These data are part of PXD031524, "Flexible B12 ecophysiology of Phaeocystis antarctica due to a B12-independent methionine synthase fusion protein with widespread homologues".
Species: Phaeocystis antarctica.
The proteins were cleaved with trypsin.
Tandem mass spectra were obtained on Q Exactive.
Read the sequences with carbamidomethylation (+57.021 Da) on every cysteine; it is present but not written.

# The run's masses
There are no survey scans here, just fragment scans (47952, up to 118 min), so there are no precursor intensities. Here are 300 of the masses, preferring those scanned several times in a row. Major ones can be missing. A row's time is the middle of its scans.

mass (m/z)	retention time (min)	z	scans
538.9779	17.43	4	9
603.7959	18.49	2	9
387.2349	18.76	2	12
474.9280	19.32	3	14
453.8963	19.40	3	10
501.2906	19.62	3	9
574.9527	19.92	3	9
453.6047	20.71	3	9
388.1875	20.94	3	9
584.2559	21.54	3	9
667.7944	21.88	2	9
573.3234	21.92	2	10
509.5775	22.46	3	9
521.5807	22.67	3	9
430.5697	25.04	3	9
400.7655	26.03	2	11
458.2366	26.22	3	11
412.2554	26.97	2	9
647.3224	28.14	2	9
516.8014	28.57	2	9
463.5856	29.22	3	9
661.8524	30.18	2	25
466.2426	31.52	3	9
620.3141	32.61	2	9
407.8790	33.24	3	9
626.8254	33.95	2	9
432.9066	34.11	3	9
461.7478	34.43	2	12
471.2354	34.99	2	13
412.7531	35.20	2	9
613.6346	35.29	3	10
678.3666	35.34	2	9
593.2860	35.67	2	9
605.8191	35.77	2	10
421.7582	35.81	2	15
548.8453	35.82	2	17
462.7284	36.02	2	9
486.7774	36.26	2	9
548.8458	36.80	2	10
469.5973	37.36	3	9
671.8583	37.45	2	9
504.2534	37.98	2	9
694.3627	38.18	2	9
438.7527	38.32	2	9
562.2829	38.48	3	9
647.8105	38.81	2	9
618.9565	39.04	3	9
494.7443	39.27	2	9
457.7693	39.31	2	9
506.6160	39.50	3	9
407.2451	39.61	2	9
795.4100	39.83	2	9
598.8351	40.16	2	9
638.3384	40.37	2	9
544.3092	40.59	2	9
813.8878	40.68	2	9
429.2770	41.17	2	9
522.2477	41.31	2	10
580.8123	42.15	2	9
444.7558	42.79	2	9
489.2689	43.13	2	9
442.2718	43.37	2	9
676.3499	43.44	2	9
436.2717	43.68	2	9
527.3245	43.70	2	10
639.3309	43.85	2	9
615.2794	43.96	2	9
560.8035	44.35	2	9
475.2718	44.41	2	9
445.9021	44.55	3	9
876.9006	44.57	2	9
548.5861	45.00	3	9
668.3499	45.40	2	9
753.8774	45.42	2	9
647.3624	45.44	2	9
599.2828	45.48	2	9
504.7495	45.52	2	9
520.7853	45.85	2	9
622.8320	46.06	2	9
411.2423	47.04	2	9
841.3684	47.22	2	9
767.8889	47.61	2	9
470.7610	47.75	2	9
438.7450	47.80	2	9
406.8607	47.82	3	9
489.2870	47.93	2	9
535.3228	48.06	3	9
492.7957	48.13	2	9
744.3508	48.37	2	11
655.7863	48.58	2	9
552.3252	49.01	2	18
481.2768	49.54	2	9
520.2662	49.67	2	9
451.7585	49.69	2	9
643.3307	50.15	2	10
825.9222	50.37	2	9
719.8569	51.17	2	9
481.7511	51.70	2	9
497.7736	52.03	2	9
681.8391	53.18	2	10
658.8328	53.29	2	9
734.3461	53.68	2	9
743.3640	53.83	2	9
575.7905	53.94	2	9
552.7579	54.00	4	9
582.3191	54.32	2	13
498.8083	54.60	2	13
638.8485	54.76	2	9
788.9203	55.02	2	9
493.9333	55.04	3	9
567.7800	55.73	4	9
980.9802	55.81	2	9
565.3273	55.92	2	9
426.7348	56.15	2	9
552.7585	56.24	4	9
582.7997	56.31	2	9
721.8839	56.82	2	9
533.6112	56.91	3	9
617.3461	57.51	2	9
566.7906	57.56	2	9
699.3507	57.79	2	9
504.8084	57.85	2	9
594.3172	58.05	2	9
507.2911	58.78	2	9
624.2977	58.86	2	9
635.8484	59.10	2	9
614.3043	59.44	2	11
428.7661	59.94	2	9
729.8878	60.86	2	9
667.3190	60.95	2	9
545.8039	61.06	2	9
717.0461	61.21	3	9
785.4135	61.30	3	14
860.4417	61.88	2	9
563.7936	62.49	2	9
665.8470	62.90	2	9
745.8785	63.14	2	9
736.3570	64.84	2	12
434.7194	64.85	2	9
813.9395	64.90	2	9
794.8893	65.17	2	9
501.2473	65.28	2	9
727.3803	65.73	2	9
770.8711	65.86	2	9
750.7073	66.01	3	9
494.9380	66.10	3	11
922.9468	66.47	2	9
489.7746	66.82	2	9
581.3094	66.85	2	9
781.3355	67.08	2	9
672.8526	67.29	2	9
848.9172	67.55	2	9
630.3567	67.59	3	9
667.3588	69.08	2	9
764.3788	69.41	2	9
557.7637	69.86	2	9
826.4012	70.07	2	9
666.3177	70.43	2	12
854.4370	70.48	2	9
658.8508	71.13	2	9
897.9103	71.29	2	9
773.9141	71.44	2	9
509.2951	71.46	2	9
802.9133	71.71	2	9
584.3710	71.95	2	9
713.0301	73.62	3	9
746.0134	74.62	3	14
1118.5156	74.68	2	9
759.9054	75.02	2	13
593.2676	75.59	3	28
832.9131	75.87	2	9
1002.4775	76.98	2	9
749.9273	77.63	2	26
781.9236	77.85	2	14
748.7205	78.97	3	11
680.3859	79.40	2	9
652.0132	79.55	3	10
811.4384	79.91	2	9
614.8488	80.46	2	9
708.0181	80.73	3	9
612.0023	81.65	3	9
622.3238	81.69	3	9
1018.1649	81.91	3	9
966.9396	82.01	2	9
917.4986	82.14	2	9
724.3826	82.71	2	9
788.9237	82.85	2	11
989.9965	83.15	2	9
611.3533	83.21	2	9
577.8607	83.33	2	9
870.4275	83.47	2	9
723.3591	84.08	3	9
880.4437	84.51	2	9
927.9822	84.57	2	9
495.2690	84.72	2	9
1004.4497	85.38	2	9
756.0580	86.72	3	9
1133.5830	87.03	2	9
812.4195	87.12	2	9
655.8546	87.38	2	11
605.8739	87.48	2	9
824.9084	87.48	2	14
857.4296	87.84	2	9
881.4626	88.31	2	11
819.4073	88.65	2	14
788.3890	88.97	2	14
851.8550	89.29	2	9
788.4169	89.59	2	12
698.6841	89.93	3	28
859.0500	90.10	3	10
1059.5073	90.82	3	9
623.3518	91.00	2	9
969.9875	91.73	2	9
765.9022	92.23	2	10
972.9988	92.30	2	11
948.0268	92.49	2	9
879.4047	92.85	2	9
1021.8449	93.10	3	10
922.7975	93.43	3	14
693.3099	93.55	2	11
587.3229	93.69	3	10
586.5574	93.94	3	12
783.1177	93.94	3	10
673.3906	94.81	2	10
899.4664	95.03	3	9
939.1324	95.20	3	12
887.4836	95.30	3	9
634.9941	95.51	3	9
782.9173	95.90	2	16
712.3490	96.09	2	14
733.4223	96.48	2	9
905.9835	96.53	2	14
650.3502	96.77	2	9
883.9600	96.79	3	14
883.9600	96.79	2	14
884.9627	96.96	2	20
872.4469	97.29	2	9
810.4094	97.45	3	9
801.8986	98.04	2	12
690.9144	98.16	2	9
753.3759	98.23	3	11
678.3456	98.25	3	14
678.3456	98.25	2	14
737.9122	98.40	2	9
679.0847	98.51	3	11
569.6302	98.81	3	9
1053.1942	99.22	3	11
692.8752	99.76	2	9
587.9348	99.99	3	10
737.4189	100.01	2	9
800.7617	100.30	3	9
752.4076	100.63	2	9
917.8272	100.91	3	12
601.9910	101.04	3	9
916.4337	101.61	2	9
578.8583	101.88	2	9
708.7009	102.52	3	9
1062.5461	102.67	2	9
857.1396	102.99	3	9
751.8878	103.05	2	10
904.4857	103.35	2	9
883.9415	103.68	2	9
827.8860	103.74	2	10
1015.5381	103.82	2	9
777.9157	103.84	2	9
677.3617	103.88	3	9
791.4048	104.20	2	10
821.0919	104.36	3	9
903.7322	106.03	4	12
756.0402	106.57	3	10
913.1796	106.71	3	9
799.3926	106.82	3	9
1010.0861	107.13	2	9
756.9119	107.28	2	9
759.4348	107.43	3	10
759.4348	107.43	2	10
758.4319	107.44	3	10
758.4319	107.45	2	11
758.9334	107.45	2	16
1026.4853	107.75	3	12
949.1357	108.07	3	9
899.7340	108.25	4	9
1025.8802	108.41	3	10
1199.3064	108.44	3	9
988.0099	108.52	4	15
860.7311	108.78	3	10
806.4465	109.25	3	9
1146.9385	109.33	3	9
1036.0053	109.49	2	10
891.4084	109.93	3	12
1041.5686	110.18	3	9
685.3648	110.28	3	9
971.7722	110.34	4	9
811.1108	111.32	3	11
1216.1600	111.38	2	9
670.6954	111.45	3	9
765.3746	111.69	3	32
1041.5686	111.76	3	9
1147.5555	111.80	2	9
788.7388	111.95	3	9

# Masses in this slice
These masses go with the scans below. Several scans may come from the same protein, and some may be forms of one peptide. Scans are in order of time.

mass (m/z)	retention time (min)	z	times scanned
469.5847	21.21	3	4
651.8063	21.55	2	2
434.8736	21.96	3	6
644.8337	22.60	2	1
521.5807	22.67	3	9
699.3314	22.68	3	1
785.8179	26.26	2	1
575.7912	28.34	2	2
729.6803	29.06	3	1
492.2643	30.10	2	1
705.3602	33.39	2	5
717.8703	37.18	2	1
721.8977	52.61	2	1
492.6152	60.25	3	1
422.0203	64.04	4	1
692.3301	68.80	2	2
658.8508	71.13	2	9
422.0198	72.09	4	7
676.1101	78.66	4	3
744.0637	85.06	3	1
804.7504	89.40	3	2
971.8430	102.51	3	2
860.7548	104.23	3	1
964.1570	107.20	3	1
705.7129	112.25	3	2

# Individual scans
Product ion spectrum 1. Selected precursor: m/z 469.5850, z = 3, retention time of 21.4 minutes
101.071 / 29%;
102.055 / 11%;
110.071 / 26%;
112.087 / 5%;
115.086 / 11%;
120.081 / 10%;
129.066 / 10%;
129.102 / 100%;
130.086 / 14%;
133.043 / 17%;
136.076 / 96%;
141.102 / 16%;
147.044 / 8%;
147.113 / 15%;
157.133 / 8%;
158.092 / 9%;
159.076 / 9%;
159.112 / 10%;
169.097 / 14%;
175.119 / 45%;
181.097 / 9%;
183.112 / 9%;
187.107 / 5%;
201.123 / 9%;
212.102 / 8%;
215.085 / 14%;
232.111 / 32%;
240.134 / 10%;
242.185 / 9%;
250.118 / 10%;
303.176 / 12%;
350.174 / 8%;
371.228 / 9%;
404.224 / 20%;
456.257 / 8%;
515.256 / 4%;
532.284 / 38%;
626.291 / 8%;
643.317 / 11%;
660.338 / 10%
Best hit: LKEVNYQQTQR
Confidence: near certain, 99%
Not ruled out: none in contention
From: Ycf39 (ycf39, G9FI43)
Peak annotations: [(101.071, "imm Q"), (102.055, "imm E"), (112.087, "imm R-NH3"), (136.076, "imm Y"), (158.092, "y1-NH3"), (175.119, "y1"), (242.185, "b2"), (303.176, "y2"), (371.228, "b3"), (404.224, "y3"), (515.256, "y4-NH3"), (532.284, "y4"), (643.317, "y5-NH3"), (660.338, "y5")]

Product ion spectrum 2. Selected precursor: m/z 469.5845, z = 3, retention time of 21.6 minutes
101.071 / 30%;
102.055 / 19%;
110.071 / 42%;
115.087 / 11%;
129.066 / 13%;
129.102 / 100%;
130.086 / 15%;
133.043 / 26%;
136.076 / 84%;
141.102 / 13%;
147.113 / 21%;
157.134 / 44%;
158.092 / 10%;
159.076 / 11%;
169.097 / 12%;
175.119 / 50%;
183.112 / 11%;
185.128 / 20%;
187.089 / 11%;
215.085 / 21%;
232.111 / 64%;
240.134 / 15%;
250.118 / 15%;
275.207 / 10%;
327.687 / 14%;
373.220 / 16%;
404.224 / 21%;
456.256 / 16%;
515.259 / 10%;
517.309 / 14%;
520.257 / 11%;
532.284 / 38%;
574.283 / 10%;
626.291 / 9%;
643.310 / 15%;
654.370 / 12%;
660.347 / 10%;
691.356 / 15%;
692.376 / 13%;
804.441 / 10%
Same precursor as scan 1 and at about the same time. Shared peaks include that scan's y1, y3, y4 and y5.
Best hit: LKEVNYQQTQR
Confidence: very likely, 90%
Not ruled out: none in contention
From: Ycf39 (ycf39, G9FI43)
Peak annotations: [(101.071, "imm Q"), (102.055, "imm E"), (136.076, "imm Y"), (158.092, "y1-NH3"), (175.119, "y1"), (404.224, "y3"), (515.259, "y4-NH3"), (532.284, "y4"), (574.283, "y9-H2O++"), (643.310, "y5-NH3"), (660.347, "y5")]

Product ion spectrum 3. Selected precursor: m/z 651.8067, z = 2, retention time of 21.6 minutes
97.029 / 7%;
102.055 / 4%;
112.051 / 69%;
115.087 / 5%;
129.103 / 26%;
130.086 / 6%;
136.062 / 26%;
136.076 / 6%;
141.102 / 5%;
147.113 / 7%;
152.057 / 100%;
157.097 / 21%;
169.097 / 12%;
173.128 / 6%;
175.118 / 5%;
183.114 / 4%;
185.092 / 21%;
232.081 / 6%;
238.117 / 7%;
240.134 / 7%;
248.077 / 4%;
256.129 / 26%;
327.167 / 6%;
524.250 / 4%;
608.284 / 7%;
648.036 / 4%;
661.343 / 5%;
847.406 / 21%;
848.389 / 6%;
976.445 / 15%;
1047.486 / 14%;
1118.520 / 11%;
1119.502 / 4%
Best hit: SPAAEGEGWRDK
Confidence: near certain, 99%
Not ruled out: none in contention
From: Zinc transporter (PANT1444_LOCUS8299, A0A7S0HIH8)
Peak annotations: [(102.055, "imm E"), (129.103, "y1-H2O"), (130.086, "y1-NH3"), (147.113, "y1"), (157.097, "a2"), (185.092, "b2"), (238.117, "b3-H2O"), (240.134, "internal-PAA"), (256.129, "b3"), (327.167, "b4"), (524.250, "y9++"), (608.284, "y11++"), (661.343, "y5"), (847.406, "y7"), (976.445, "y8"), (1047.486, "y9"), (1118.520, "y10")]

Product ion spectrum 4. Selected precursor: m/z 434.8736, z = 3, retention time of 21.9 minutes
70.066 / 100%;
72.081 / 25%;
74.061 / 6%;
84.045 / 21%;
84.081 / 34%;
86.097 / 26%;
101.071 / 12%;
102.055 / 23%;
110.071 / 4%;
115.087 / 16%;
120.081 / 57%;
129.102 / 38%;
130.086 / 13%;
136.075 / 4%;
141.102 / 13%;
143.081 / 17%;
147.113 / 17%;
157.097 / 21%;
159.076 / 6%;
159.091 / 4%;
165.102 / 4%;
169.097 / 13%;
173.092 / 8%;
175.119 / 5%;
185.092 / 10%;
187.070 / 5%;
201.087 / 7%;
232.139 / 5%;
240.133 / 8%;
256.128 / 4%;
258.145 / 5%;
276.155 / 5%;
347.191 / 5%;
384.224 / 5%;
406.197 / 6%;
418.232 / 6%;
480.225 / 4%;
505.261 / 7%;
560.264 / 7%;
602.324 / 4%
Best hit: unassigned

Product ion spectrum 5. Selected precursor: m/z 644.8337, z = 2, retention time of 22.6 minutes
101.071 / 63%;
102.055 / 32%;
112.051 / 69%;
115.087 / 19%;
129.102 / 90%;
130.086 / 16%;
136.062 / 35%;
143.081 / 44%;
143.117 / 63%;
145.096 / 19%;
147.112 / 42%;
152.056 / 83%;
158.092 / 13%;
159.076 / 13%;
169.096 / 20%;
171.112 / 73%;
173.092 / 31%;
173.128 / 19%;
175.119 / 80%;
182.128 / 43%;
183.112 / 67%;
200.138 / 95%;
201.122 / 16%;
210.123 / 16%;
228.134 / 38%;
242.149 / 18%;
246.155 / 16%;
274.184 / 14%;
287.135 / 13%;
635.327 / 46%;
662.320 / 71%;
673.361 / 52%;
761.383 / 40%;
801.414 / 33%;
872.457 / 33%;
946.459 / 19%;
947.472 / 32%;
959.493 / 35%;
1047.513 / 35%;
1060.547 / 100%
Best hit: GLATGQVNTSNAR
Confidence: near certain, 99%
Not ruled out: none in contention
From: SLC41A/MgtE integral membrane domain-containing protein (PANT1444_LOCUS12293, A0A7S0HRR1)
Peak annotations: [(101.071, "imm Q"), (143.117, "a2"), (158.092, "y1-NH3"), (171.112, "b2"), (175.119, "y1"), (242.149, "b3"), (246.155, "y2"), (287.135, "internal-TGQ"), (662.320, "y6"), (761.383, "y7"), (946.459, "y9"), (1047.513, "y10")]

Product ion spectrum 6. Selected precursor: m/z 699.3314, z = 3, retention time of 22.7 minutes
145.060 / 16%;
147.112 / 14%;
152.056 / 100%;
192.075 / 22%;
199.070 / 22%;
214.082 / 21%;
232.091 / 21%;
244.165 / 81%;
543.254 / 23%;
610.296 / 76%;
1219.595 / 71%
Best hit: SGSESGSIATPDDDKYNKPK
Confidence: very likely, 90%
Not ruled out: none in contention
From: SLC41A/MgtE integral membrane domain-containing protein (PANT1444_LOCUS12293, A0A7S0HRR1)
Peak annotations: [(145.060, "b2"), (147.112, "y1"), (214.082, "b3-H2O"), (232.091, "b3"), (244.165, "y2"), (610.296, "y10++"), (1219.595, "y10")]

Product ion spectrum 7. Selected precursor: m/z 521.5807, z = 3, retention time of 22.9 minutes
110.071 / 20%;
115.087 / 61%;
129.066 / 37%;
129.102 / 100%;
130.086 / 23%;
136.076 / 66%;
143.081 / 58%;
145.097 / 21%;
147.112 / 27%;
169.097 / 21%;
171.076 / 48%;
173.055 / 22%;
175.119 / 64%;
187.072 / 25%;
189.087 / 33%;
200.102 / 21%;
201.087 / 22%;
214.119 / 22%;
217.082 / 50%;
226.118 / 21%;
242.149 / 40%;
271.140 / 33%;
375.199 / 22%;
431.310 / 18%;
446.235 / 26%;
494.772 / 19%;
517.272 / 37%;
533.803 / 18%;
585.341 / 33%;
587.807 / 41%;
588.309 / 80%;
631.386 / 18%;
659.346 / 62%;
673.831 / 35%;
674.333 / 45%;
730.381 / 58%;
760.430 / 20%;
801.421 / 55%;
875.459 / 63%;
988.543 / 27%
Best hit: TDGDGEIDEAEKKR
Confidence: near certain, 99%
Not ruled out: none in contention
From: Zinc transporter (PANT1444_LOCUS8299, A0A7S0HIH8)
Peak annotations: [(175.119, "y1"), (189.087, "a2"), (217.082, "b2"), (431.310, "y3"), (494.772, "y8++"), (587.807, "y10++"), (631.386, "y5"), (673.831, "y12++"), (674.333, "y12++ iso1"), (760.430, "y6"), (875.459, "y7"), (988.543, "y8")]

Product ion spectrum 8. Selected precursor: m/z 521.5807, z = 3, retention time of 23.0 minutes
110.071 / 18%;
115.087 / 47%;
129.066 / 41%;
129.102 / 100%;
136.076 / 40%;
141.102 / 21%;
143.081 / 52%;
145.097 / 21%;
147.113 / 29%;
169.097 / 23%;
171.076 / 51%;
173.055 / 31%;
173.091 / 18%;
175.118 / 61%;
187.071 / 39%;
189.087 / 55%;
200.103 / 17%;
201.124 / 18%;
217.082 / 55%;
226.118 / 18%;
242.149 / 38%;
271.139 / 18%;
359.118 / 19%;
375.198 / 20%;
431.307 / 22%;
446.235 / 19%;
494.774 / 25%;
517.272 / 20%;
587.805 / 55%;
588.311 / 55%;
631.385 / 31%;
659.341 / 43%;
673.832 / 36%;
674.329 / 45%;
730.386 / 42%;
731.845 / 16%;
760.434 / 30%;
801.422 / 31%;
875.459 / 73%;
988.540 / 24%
Same precursor as scan 7 and at about the same time. The peaks in common include that scan's y3, y5, y6, y7, y8, y8++, y10++ and y12++.
Best hit: TDGDGEIDEAEKKR
Confidence: near certain, 99%
Not ruled out: none in contention
From: Zinc transporter (PANT1444_LOCUS8299, A0A7S0HIH8)
Peak annotations: [(175.118, "y1"), (189.087, "a2"), (217.082, "b2"), (359.118, "internal-GDGE"), (431.307, "y3"), (494.774, "y8++"), (587.805, "y10++"), (588.311, "y10++ iso1"), (631.385, "y5"), (673.832, "y12++"), (674.329, "y12++ iso1"), (760.434, "y6"), (875.459, "y7"), (988.540, "y8")]

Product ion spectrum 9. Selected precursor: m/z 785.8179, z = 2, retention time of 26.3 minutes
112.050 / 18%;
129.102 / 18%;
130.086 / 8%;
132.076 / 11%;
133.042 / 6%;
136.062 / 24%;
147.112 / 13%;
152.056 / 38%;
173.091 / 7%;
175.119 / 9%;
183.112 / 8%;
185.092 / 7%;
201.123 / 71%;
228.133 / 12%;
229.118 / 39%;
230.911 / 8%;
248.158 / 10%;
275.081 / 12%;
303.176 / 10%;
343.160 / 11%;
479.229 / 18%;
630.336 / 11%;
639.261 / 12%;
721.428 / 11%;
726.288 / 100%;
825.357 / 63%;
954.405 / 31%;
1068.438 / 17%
Best hit: DLNCNEVSCCATK
Confidence: near certain, 99%
Not ruled out: none in contention
From: Uncharacterized protein (PANT1444_LOCUS2977, A0A7S0E2B9)
Peak annotations: [(129.102, "y1-H2O"), (130.086, "y1-NH3"), (133.042, "imm C(cam)"), (147.112, "y1"), (173.091, "internal-AT"), (201.123, "a2"), (228.133, "internal-LN"), (229.118, "b2"), (248.158, "y2"), (275.081, "internal-NC"), (343.160, "b3"), (479.229, "y4"), (639.261, "y5"), (726.288, "y6"), (825.357, "y7"), (954.405, "y8"), (1068.438, "y9")]

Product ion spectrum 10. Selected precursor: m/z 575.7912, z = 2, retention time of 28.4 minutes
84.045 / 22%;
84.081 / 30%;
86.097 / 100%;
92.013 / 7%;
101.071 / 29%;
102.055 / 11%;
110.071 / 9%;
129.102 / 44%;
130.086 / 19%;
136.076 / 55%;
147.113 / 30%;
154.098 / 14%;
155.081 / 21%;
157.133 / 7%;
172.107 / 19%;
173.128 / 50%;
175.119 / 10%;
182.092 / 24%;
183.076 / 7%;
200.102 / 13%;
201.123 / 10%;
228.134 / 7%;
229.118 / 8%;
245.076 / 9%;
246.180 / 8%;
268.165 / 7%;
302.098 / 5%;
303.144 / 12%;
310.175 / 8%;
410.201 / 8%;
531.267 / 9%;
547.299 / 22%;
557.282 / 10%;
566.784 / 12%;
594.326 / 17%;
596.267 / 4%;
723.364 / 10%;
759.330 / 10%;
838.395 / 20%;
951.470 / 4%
Best hit: QAIDEGYQVK
Confidence: near certain, 99%
Not ruled out: none in contention
From: Ycf39 (ycf39, G9FI43)
Peak annotations: [(84.045, "imm E-H2O"), (84.081, "imm K-NH3"), (86.097, "imm L/I"), (101.071, "a1"), (102.055, "imm E"), (129.102, "y1-H2O"), (130.086, "y1-NH3"), (136.076, "imm Y"), (147.113, "y1"), (172.107, "a2"), (182.092, "b2-H2O"), (183.076, "b2-NH3"), (200.102, "b2"), (201.123, "internal-ID-CO"), (228.134, "internal-QV"), (229.118, "internal-ID"), (245.076, "internal-DE"), (246.180, "y2"), (302.098, "internal-DEG"), (410.201, "b4-H2O"), (566.784, "precursor-H2O++"), (594.326, "y5"), (596.267, "b6-H2O"), (723.364, "y6"), (759.330, "b7-H2O"), (838.395, "y7"), (951.470, "y8")]

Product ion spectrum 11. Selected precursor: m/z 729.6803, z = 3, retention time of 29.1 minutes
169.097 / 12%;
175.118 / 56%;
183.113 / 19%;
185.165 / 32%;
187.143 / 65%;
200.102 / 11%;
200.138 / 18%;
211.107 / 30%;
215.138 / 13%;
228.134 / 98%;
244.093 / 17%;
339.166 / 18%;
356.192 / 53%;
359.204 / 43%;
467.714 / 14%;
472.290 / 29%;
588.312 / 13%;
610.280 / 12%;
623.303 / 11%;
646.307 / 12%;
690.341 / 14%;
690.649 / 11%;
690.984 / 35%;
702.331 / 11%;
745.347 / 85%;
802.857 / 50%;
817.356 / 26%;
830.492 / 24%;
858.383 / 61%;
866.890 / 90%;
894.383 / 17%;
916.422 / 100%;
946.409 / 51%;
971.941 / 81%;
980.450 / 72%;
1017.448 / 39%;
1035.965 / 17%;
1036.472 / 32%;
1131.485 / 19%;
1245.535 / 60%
Best hit: VQQVQDAQAGLDEDRETER
Confidence: near certain, 99%
Not ruled out: none in contention
From: J domain-containing protein (PANT1444_LOCUS9974, A0A7S0ELJ3)
Peak annotations: [(175.118, "y1"), (200.102, "internal-AQ"), (200.138, "a2"), (211.107, "b2-NH3"), (228.134, "b2"), (244.093, "internal-QD"), (339.166, "b3-NH3"), (356.192, "b3"), (467.714, "y7++"), (610.280, "y10++"), (745.347, "y13++"), (802.857, "y14++"), (858.383, "y15-NH3++"), (866.890, "y15++"), (916.422, "y16++"), (971.941, "y17-NH3++"), (980.450, "y17++"), (1035.965, "y18-NH3++"), (1036.472, "y18-NH3++ iso1")]
Likely interfering peptide: TLNNAEDDDLPSR, 2+, precursor 730.34. Ions: b2 215.138, y3 359.204, y4 472.290, y8 946.409, y9 1017.448, y10 1131.485, y11 1245.535

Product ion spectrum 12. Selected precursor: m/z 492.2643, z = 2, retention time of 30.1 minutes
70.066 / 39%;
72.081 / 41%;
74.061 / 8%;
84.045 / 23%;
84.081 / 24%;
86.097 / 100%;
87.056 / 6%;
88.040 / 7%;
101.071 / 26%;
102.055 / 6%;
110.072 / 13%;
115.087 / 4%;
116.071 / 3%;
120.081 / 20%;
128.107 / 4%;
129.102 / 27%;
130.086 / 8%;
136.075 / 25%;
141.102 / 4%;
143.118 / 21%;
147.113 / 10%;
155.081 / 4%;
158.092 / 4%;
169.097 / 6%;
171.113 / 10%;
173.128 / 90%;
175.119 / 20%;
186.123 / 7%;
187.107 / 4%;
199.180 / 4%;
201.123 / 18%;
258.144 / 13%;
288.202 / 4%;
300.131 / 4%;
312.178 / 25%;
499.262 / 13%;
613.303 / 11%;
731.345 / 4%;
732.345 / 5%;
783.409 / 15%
Best hit: SIGISVDHR
Confidence: very likely, 90%
Not ruled out: none in contention
From: 60S ribosomal protein L13 (PANT1444_LOCUS20532, A0A7S0I4P0)
Peak annotations: [(72.081, "imm V"), (86.097, "imm L/I"), (88.040, "imm D"), (110.072, "imm H"), (143.118, "internal-IG-CO"), (158.092, "y1-NH3"), (169.097, "internal-SV-H2O"), (171.113, "internal-IG"), (173.128, "a2"), (175.119, "y1"), (187.107, "internal-SV"), (201.123, "b2"), (258.144, "b3"), (312.178, "y2"), (613.303, "y5"), (783.409, "y7")]

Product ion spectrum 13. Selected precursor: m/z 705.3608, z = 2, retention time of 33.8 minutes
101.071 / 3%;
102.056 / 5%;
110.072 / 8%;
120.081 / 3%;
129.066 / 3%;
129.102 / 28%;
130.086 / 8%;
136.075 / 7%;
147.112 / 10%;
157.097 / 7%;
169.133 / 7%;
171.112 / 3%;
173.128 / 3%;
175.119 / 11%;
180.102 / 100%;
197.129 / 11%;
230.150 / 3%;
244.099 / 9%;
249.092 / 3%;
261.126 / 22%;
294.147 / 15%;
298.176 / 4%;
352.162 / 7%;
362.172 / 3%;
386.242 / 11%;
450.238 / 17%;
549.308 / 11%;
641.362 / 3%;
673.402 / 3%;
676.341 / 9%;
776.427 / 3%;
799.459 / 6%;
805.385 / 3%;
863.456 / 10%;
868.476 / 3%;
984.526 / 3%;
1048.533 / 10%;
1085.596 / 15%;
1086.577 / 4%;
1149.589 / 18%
Best hit: LM[+15.9949]TGGASGGIVGVM[+15.9949]K
Confidence: near certain, 99%
Not ruled out: none in contention
From: Mitochondrial carrier protein (PANT1444_LOCUS5115, A0A7S0E9M4)
Peak annotations: [(129.102, "y1-H2O"), (130.086, "y1-NH3"), (147.112, "y1"), (197.129, "b2-CH4SO"), (230.150, "y2-CH4SO"), (261.126, "b2"), (294.147, "y2"), (298.176, "b3-CH4SO"), (362.172, "b3"), (450.238, "y4"), (549.308, "y5"), (776.427, "y8"), (799.459, "y9-CH4SO"), (863.456, "y9"), (1048.533, "y12"), (1085.596, "y13-CH4SO"), (1149.589, "y13")]

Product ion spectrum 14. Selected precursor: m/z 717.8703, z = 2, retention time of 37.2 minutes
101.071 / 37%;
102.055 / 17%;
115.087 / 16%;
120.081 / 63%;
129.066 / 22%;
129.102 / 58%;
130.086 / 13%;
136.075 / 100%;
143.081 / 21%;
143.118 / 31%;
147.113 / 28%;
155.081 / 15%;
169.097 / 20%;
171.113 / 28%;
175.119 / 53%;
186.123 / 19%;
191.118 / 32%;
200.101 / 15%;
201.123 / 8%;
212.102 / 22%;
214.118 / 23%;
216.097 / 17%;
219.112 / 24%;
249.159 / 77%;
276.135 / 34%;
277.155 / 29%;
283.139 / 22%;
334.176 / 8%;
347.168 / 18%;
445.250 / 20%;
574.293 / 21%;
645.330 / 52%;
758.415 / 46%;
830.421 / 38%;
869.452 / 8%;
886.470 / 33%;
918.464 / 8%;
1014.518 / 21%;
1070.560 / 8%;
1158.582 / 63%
Best hit: IYGSQQLAEQAAR
Confidence: near certain, 99%
Not ruled out: none in contention
From: Uncharacterized protein (PANT1444_LOCUS13615, A0A7S0HR55)
Peak annotations: [(101.071, "imm Q"), (102.055, "imm E"), (115.087, "internal-AA-CO"), (136.075, "imm Y"), (143.081, "internal-AA"), (175.119, "y1"), (200.101, "internal-QA"), (216.097, "internal-SQ"), (249.159, "a2"), (277.155, "b2"), (334.176, "b3"), (445.250, "y4"), (574.293, "y5"), (645.330, "y6"), (758.415, "y7"), (869.452, "y8-NH3"), (886.470, "y8"), (1158.582, "y11")]

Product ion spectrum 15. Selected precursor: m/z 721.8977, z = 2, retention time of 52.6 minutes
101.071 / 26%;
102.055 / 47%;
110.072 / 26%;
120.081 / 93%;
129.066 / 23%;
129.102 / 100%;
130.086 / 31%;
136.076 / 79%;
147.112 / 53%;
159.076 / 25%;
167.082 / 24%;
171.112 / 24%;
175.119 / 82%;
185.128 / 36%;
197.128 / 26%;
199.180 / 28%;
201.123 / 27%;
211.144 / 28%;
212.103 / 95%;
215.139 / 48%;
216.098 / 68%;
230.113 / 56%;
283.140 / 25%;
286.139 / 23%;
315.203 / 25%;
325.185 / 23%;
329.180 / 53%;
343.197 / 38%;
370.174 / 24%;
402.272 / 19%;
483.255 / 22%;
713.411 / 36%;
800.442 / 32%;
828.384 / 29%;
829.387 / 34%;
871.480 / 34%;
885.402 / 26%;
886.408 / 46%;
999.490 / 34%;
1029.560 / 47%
Best hit: ASALASAASPDVAALK
Confidence: near certain, 99%
Not ruled out: none in contention
From: Uncharacterized protein (PANT1444_LOCUS6199, A0A7S0EAR7)
Peak annotations: [(129.102, "y1-H2O"), (130.086, "y1-NH3"), (147.112, "y1"), (159.076, "b2"), (212.103, "b3-H2O"), (230.113, "b3"), (286.139, "internal-DVA"), (315.203, "a4"), (325.185, "b4-H2O"), (343.197, "b4"), (402.272, "y4"), (483.255, "b6-H2O"), (713.411, "y7"), (800.442, "y8"), (871.480, "y9"), (1029.560, "y11")]

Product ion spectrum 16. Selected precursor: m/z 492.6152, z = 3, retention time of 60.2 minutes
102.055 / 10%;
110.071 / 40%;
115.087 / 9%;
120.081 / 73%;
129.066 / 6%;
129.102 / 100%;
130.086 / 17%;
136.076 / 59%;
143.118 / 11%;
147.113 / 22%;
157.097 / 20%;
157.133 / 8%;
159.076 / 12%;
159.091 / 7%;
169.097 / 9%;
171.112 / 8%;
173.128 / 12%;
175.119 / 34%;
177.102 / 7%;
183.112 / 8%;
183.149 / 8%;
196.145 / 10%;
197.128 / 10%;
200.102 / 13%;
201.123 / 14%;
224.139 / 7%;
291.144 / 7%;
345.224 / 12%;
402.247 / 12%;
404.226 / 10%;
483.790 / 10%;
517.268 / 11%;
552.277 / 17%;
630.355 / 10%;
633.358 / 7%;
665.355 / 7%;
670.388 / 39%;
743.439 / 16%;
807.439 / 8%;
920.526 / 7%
Best hit: GVAQTVLHPIDVAR
Confidence: very likely, 90%
Not ruled out: none in contention
From: Mitochondrial carrier protein (PANT1444_LOCUS5115, A0A7S0E9M4)
Peak annotations: [(110.071, "imm H"), (129.102, "a2"), (157.097, "b2"), (175.119, "y1"), (345.224, "y3"), (404.226, "y7++"), (670.388, "y6"), (807.439, "y7"), (920.526, "y8")]

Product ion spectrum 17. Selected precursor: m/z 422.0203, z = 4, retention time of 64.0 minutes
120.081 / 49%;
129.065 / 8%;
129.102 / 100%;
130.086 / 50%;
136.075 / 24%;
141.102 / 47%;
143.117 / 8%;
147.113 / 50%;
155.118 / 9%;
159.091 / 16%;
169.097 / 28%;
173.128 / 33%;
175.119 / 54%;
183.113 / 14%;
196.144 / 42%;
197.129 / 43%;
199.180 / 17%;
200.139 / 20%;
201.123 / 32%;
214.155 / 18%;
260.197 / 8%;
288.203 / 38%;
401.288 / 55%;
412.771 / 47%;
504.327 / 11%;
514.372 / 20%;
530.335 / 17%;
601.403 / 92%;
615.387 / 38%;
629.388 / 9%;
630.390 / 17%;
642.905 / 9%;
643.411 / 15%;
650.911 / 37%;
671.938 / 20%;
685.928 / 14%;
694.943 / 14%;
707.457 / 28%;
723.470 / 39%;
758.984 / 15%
Best hit: PAAGLLRPVVRPPTIK
Confidence: likely, 75%
Not ruled out: none in contention
From: 60S ribosomal protein L13 (PANT1444_LOCUS20532, A0A7S0I4P0), if the peptide is right
Peak annotations: [(129.102, "y1-H2O"), (130.086, "y1-NH3"), (141.102, "a2"), (147.113, "y1"), (169.097, "b2"), (260.197, "y2"), (723.470, "y13++"), (758.984, "y14++")]

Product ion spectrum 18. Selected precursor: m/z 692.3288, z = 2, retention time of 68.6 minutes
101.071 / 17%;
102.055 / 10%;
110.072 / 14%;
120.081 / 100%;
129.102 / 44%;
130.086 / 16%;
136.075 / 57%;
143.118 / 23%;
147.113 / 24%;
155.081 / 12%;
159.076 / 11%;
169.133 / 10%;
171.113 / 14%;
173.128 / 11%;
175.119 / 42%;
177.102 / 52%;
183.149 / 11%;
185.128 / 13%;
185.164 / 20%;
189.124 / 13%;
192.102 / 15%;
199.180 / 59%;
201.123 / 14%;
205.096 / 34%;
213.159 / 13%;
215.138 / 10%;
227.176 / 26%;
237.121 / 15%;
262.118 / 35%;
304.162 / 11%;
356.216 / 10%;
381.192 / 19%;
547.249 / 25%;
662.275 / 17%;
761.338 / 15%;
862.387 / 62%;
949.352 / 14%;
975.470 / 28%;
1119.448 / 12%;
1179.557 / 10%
Best hit: GFGFITVDNEER
Confidence: near certain, 99%
Not ruled out: none in contention
From: CSD domain-containing protein (PANT1444_LOCUS17702, A0A7S0HXI1)
Peak annotations: [(102.055, "imm E"), (120.081, "imm F"), (173.128, "internal-TV-CO"), (175.119, "y1"), (177.102, "a2"), (201.123, "internal-TV"), (205.096, "b2"), (215.138, "internal-IT"), (262.118, "b3"), (304.162, "y2"), (547.249, "y4"), (662.275, "y5"), (761.338, "y6"), (862.387, "y7"), (975.470, "y8"), (1179.557, "y10")]

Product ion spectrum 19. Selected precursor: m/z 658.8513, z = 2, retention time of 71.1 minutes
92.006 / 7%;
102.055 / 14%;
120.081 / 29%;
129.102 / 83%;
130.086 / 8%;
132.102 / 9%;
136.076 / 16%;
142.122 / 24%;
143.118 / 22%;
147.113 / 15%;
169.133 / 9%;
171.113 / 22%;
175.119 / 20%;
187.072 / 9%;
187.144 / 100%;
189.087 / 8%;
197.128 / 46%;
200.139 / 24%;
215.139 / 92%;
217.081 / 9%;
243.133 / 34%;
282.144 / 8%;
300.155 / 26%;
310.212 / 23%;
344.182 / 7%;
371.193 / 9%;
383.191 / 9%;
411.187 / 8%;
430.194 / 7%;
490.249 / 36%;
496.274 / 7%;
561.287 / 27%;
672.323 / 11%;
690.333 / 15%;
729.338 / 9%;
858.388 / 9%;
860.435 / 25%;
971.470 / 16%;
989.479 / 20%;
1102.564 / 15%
Best hit: TGKCGKPQRER
Confidence: long shot, 25%
Not ruled out: EGWWVIAEGIR as its M+1 isotope - long shot, 10%
More than one peptide fits the precursor and some of the fragments.
Peak annotations for the first candidate: [(102.055, "imm E"), (175.119, "y1")]

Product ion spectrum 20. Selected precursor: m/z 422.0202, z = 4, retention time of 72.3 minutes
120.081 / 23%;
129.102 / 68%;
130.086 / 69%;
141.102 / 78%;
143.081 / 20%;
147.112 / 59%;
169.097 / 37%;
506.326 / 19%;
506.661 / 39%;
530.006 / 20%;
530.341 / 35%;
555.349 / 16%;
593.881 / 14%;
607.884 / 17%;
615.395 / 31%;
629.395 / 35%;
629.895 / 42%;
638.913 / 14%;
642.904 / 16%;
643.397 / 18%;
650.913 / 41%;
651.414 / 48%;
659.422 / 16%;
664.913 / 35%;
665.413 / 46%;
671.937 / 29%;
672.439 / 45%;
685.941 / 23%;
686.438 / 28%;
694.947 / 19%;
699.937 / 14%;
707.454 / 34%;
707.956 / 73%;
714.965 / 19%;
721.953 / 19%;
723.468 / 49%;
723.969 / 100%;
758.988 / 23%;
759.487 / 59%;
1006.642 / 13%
Best hit: PAAGLLRPVVRPPTIK
Confidence: very likely, 90%
Not ruled out: none in contention
From: 60S ribosomal protein L13 (PANT1444_LOCUS20532, A0A7S0I4P0)
Peak annotations: [(129.102, "y1-H2O"), (130.086, "y1-NH3"), (141.102, "a2"), (147.112, "y1"), (169.097, "b2"), (506.326, "y14+++"), (530.006, "y15+++"), (530.341, "y15+++ iso1"), (555.349, "y5"), (686.438, "y12-NH3++"), (723.468, "y13++"), (758.988, "y14++"), (1006.642, "y9")]

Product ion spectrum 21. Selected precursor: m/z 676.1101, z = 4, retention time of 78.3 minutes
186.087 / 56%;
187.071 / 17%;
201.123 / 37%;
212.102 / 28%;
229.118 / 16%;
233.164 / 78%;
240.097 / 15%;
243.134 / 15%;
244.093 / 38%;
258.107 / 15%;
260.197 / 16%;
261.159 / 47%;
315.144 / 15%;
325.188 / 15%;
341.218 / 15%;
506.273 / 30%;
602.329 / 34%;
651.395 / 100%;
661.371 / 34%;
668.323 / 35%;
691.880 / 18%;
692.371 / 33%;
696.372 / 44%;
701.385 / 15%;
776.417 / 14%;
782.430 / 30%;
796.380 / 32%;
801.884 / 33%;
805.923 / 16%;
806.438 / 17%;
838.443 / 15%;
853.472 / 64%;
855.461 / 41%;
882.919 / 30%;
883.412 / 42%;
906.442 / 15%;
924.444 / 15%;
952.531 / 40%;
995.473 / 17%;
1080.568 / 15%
Best hit: AGDADAAALANAQQLTGPIVAMPAAHKK
Confidence: toss-up, 60%
Not ruled out: none in contention
From: 60S ribosomal protein L13 (PANT1444_LOCUS20532, A0A7S0I4P0), if the peptide is right
Peak annotations: [(244.093, "b3"), (258.107, "internal-ADA"), (651.395, "y6"), (782.430, "y7"), (853.472, "y8"), (952.531, "y9")]

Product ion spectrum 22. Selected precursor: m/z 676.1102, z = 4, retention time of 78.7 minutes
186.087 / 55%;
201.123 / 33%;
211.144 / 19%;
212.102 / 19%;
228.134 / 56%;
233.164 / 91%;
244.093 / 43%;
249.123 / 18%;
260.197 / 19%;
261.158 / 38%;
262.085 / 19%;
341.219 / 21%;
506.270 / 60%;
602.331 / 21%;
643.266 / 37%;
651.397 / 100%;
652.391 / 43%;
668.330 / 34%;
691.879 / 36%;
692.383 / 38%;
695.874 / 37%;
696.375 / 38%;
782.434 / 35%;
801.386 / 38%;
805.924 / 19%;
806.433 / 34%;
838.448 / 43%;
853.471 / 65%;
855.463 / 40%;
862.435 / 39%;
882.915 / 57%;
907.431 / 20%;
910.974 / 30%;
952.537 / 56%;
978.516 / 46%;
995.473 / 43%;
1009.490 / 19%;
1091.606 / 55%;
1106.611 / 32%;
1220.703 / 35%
Best hit: AGDADAAALANAQQLTGPIVAMPAAHKK
Confidence: toss-up, 60%
Not ruled out: none in contention
From: 60S ribosomal protein L13 (PANT1444_LOCUS20532, A0A7S0I4P0), if the peptide is right
Peak annotations: [(244.093, "b3"), (643.266, "b8"), (651.397, "y6"), (782.434, "y7"), (853.471, "y8"), (952.537, "y9")]

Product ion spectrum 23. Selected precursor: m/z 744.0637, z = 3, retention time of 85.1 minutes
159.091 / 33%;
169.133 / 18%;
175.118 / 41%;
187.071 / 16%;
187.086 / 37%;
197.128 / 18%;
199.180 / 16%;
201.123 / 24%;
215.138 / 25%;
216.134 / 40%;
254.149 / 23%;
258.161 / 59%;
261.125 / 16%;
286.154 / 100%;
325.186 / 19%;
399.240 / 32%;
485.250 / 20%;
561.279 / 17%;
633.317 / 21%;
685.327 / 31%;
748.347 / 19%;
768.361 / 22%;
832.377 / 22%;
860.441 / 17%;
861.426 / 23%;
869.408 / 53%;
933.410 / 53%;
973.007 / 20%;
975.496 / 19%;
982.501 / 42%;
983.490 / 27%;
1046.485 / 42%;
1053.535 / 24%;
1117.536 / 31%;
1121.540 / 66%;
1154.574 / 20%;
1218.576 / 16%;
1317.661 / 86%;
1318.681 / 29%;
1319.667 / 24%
Best hit: VWLLGESKPVPYLDTQDAAK
Confidence: very likely, 90%
Not ruled out: none in contention
From: Ycf39 (ycf39, G9FI43)
Peak annotations: [(159.091, "imm W"), (201.123, "y2-NH3"), (258.161, "a2"), (286.154, "b2"), (399.240, "b3"), (561.279, "y10++"), (633.317, "y6"), (748.347, "y7"), (861.426, "y8"), (973.007, "y18++"), (1121.540, "y10"), (1317.661, "y12")]

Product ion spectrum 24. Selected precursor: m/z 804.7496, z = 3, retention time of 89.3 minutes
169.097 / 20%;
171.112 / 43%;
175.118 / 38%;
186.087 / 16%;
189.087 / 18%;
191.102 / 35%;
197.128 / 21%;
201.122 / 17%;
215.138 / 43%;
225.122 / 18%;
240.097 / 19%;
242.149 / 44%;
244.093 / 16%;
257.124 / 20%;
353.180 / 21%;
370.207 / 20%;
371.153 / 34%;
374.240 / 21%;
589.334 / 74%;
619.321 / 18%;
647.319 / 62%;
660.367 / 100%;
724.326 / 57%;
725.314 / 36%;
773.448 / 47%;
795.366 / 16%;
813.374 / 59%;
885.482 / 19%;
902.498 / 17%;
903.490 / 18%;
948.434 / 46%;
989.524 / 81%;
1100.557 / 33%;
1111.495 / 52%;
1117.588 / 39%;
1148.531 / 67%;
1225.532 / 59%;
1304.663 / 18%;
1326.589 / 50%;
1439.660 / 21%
Best hit: ELGQDQAAIQQLQSELASQNLK
Confidence: very likely, 90%
Not ruled out: none in contention
From: Uncharacterized protein (PANT1444_LOCUS20962, A0A7S0NGL9)
Peak annotations: [(171.112, "internal-LG"), (186.087, "internal-GQ"), (215.138, "a2"), (225.122, "b2-H2O"), (242.149, "internal-IQ"), (244.093, "internal-QD"), (257.124, "internal-QQ"), (370.207, "internal-IQQ"), (374.240, "y3"), (589.334, "y5"), (660.367, "y6"), (724.326, "b7-H2O"), (725.314, "b7-NH3"), (773.448, "y7"), (795.366, "b8-H2O"), (813.374, "b8"), (885.482, "y8-NH3"), (902.498, "y8"), (989.524, "y9"), (1100.557, "y10-NH3"), (1117.588, "y10")]

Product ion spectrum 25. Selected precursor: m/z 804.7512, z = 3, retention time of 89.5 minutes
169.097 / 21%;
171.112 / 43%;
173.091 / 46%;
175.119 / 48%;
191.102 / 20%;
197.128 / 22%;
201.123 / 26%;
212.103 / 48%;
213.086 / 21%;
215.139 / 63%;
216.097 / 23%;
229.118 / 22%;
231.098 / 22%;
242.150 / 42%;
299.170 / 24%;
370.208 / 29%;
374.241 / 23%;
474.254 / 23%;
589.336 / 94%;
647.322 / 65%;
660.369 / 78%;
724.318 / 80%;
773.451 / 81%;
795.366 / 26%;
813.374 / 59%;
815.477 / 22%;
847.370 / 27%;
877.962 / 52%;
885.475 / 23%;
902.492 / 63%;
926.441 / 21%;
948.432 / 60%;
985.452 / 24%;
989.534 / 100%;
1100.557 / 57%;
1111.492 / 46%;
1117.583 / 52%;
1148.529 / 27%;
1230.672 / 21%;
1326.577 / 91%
The same precursor as scan 24 and at about the same time. Recurring here: that scan's b8, y3, y5, y6, y7, y8, y9 and y10.
Best hit: ELGQDQAAIQQLQSELASQNLK
Confidence: very likely, 90%
Not ruled out: none in contention
From: Uncharacterized protein (PANT1444_LOCUS20962, A0A7S0NGL9)
Peak annotations: [(171.112, "internal-LG"), (215.139, "a2"), (216.097, "internal-QS"), (242.150, "internal-IQ"), (299.170, "internal-LGQ"), (370.208, "internal-IQQ"), (374.241, "y3"), (589.336, "y5"), (660.369, "y6"), (724.318, "b7-H2O"), (773.451, "y7"), (795.366, "b8-H2O"), (813.374, "b8"), (885.475, "y8-NH3"), (902.492, "y8"), (989.534, "y9"), (1100.557, "y10-NH3"), (1117.583, "y10"), (1230.672, "y11")]

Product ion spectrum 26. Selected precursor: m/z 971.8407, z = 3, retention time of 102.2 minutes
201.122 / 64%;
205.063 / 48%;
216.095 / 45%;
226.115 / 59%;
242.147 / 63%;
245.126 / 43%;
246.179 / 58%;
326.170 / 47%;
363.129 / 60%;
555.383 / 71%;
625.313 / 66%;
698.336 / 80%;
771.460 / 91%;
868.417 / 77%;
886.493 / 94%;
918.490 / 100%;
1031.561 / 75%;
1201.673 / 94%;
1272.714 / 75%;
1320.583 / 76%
Best hit: APTNEQNLALGASAGM[+15.9949]VAAVIM[+15.9949]TPIDVVK
Confidence: very likely, 90%
Not ruled out: none in contention
From: Mitochondrial carrier protein (PANT1444_LOCUS5115, A0A7S0E9M4)
Peak annotations: [(205.063, "internal-GM[+15.9949]"), (216.095, "internal-TN"), (242.147, "a3"), (246.179, "y2"), (326.170, "internal-PID"), (363.129, "internal-SAGM[+15.9949]"), (771.460, "y7"), (868.417, "b8"), (918.490, "y8"), (1031.561, "y9"), (1201.673, "y11"), (1272.714, "y12")]

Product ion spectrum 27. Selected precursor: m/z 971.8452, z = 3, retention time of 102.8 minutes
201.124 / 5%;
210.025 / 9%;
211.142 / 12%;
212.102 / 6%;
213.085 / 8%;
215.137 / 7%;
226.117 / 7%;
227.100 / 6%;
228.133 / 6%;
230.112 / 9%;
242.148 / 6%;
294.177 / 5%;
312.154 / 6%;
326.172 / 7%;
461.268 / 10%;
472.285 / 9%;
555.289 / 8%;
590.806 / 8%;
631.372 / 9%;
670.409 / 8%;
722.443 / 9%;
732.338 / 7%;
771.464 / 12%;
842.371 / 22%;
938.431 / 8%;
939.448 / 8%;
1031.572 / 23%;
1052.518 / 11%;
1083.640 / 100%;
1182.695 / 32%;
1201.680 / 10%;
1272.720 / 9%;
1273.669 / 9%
Same precursor as scan 26. The peaks in common include that scan's y7, y9, y11 and y12.
Best hit: APTNEQNLALGASAGM[+15.9949]VAAVIM[+15.9949]TPIDVVK
Confidence: very likely, 90%
Not ruled out: none in contention
From: Mitochondrial carrier protein (PANT1444_LOCUS5115, A0A7S0E9M4)
Peak annotations: [(212.102, "internal-ASA-H2O"), (230.112, "internal-ASA"), (242.148, "a3"), (670.409, "y6"), (771.464, "y7"), (939.448, "b9"), (1031.572, "y9"), (1052.518, "b10"), (1201.680, "y11"), (1272.720, "y12")]

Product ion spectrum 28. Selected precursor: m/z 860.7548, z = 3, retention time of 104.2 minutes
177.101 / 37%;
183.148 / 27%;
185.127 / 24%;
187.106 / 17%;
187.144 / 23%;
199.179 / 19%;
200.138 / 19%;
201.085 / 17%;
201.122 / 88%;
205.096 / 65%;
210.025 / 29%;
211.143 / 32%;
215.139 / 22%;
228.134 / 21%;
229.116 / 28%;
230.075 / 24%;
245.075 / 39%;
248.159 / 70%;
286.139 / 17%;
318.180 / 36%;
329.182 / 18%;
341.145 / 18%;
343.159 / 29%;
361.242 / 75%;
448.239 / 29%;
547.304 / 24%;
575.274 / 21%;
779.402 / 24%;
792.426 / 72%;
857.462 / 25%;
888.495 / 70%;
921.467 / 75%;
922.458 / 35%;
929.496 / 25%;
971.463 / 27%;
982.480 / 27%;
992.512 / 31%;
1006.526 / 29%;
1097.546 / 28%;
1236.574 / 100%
Best hit: GFLAESANINDLVDEAEGM[+15.9949]NILTK
Confidence: very likely, 90%
Not ruled out: none in contention
From: Nodulation protein E (PANT1444_LOCUS21207, A0A7S0I5H8)
Peak annotations: [(177.101, "a2"), (205.096, "b2"), (248.159, "y2"), (318.180, "b3"), (343.159, "internal-IND"), (361.242, "y3"), (792.426, "y7"), (921.467, "y8"), (992.512, "y9"), (1236.574, "y11")]

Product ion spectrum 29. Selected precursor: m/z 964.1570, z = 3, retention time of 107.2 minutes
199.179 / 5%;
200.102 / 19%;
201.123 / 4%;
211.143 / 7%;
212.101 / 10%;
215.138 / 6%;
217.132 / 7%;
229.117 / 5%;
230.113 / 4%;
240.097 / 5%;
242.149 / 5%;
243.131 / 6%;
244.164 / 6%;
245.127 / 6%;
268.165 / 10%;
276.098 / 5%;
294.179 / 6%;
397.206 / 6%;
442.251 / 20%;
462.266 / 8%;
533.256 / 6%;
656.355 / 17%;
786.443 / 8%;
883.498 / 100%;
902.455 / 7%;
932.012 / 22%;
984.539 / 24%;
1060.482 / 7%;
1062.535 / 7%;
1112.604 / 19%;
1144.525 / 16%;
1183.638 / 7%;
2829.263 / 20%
Best hit: GLPFTSTEQDVAQWFAQTPGGPISVTR
Confidence: very likely, 90%
Not ruled out: none in contention
From: RRM domain-containing protein (PANT1444_LOCUS12101, A0A7S0HP54)
Peak annotations: [(200.102, "internal-AQ"), (201.123, "internal-IS"), (211.143, "internal-LP"), (212.101, "internal-PGG"), (217.132, "internal-PF-CO"), (230.113, "internal-QT"), (245.127, "internal-PF"), (268.165, "b3"), (442.251, "y9++"), (462.266, "y4"), (786.443, "y8"), (883.498, "y9"), (984.539, "y10"), (1112.604, "y11"), (1183.638, "y12")]

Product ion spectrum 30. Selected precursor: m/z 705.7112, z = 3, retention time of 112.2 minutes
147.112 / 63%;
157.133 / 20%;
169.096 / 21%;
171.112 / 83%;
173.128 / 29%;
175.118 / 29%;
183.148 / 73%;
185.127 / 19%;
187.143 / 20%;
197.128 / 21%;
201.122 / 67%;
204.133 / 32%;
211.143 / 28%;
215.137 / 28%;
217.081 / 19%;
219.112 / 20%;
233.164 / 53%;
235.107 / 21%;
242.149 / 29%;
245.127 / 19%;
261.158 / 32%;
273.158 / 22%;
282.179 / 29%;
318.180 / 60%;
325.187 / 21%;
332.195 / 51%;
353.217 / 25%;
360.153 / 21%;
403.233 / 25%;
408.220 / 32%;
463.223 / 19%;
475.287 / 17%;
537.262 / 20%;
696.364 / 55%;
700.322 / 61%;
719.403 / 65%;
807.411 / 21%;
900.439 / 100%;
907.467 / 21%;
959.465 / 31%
Best hit: VAFLAPLAAM[+15.9949]TLSLYEGFGK
Confidence: very likely, 90%
Not ruled out: none in contention
From: Mitochondrial carrier protein (PANT1444_LOCUS5115, A0A7S0E9M4)
Peak annotations: [(147.112, "y1"), (171.112, "b2"), (204.133, "y2"), (282.179, "internal-LAP"), (318.180, "b3"), (332.195, "internal-AFL"), (353.217, "internal-APLA"), (403.233, "internal-AFLA"), (408.220, "y4"), (537.262, "y5"), (700.322, "y6"), (807.411, "y15++"), (900.439, "y8")]

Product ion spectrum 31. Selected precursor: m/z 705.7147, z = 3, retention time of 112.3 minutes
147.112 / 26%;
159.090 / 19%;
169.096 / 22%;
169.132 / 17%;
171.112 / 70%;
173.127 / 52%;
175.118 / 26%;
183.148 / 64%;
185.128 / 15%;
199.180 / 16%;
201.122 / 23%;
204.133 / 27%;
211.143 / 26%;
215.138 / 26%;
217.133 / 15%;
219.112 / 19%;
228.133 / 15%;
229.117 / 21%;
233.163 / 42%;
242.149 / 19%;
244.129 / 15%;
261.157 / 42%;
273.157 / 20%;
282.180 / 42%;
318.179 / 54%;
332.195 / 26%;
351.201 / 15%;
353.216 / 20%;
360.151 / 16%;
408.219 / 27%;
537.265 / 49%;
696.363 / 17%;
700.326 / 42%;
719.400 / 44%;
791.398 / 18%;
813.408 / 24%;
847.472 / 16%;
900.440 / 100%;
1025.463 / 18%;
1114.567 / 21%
Same precursor as scan 30 and at about the same time. Shared peaks include scan 30's b2, b3, y1, y2, y4, y5, y6 and y8.
Best hit: VAFLAPLAAM[+15.9949]TLSLYEGFGK
Confidence: near certain, 99%
Not ruled out: none in contention
From: Mitochondrial carrier protein (PANT1444_LOCUS5115, A0A7S0E9M4)
Peak annotations: [(147.112, "y1"), (171.112, "b2"), (204.133, "y2"), (282.180, "internal-LAP"), (318.179, "b3"), (332.195, "internal-AFL"), (351.201, "y3"), (353.216, "internal-APLA"), (408.219, "y4"), (537.265, "y5"), (700.326, "y6"), (813.408, "y7"), (900.440, "y8"), (1114.567, "y10")]

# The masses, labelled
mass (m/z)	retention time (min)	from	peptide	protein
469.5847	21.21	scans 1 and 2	LKEVNYQQTQR	ycf39
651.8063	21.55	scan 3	SPAAEGEGWRDK	Zinc transporter (A0A7S0HIH8)
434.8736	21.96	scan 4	unknown	-
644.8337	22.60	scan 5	GLATGQVNTSNAR	SLC41A/MgtE integral membrane domain-containing protein (A0A7S0HRR1)
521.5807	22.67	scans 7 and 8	TDGDGEIDEAEKKR	Zinc transporter (A0A7S0HIH8)
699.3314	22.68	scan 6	SGSESGSIATPDDDKYNKPK	SLC41A/MgtE integral membrane domain-containing protein (A0A7S0HRR1)
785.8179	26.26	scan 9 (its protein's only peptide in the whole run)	DLNCNEVSCCATK	Uncharacterized protein (A0A7S0E2B9) (rests on one peptide)
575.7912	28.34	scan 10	QAIDEGYQVK	ycf39
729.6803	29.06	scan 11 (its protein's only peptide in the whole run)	VQQVQDAQAGLDEDRETER	J domain-containing protein (A0A7S0ELJ3) (rests on one peptide)
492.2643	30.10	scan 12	SIGISVDHR	60S ribosomal protein L13 (A0A7S0I4P0)
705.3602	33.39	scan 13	LM[+15.9949]TGGASGGIVGVM[+15.9949]K	Mitochondrial carrier protein (A0A7S0E9M4)
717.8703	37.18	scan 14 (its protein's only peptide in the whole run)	IYGSQQLAEQAAR	Uncharacterized protein (A0A7S0HR55) (rests on one peptide)
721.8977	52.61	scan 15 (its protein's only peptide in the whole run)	ASALASAASPDVAALK	Uncharacterized protein (A0A7S0EAR7) (rests on one peptide)
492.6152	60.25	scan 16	GVAQTVLHPIDVAR	Mitochondrial carrier protein (A0A7S0E9M4)
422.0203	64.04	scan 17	PAAGLLRPVVRPPTIK (uncertain)	60S ribosomal protein L13 (A0A7S0I4P0), if the peptide is right
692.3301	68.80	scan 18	GFGFITVDNEER	CSD domain-containing protein (A0A7S0HXI1)
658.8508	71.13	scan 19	TGKCGKPQRER (only a guess)	-
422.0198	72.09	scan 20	PAAGLLRPVVRPPTIK	60S ribosomal protein L13 (A0A7S0I4P0)
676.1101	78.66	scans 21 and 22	AGDADAAALANAQQLTGPIVAMPAAHKK (uncertain)	60S ribosomal protein L13 (A0A7S0I4P0), if the peptide is right
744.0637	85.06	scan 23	VWLLGESKPVPYLDTQDAAK	ycf39
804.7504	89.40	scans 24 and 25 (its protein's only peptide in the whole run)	ELGQDQAAIQQLQSELASQNLK	Uncharacterized protein (A0A7S0NGL9) (rests on one peptide)
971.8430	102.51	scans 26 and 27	APTNEQNLALGASAGM[+15.9949]VAAVIM[+15.9949]TPIDVVK	Mitochondrial carrier protein (A0A7S0E9M4)
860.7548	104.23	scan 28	GFLAESANINDLVDEAEGM[+15.9949]NILTK	Nodulation protein E (A0A7S0I5H8)
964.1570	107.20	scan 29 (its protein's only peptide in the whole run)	GLPFTSTEQDVAQWFAQTPGGPISVTR	RRM domain-containing protein (A0A7S0HP54) (rests on one peptide)
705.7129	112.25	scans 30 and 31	VAFLAPLAAM[+15.9949]TLSLYEGFGK	Mitochondrial carrier protein (A0A7S0E9M4)

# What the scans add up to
- Scans 1, 2, 10 and 23: 3 peptides of Ycf39 (ycf39, G9FI43). These scans cover residues 19-28, 165-184 and 299-309 of its 316 residues.
- Scans 3, 7 and 8: 2 peptides of Zinc transporter (PANT1444_LOCUS8299, A0A7S0HIH8). These scans cover residues 192-203 and 219-232 of its 382 residues.
- Scans 5 and 6: 2 peptides of SLC41A/MgtE integral membrane domain-containing protein (PANT1444_LOCUS12293, A0A7S0HRR1). These scans cover residues 10-29 and 105-117 of its 230 residues.
- Scans 12 and 20: 2 peptides of 60S ribosomal protein L13 (PANT1444_LOCUS20532, A0A7S0I4P0). These scans cover residues 64-79 and 107-115 of its 220 residues. Scans 17, 21 and 22 may belong here too.
- Scans 13, 16, 26, 27, 30 and 31: 4 peptides of Mitochondrial carrier protein (PANT1444_LOCUS5115, A0A7S0E9M4). These scans cover residues 53-66, 208-236, 239-253 and 272-291 of its 305 residues.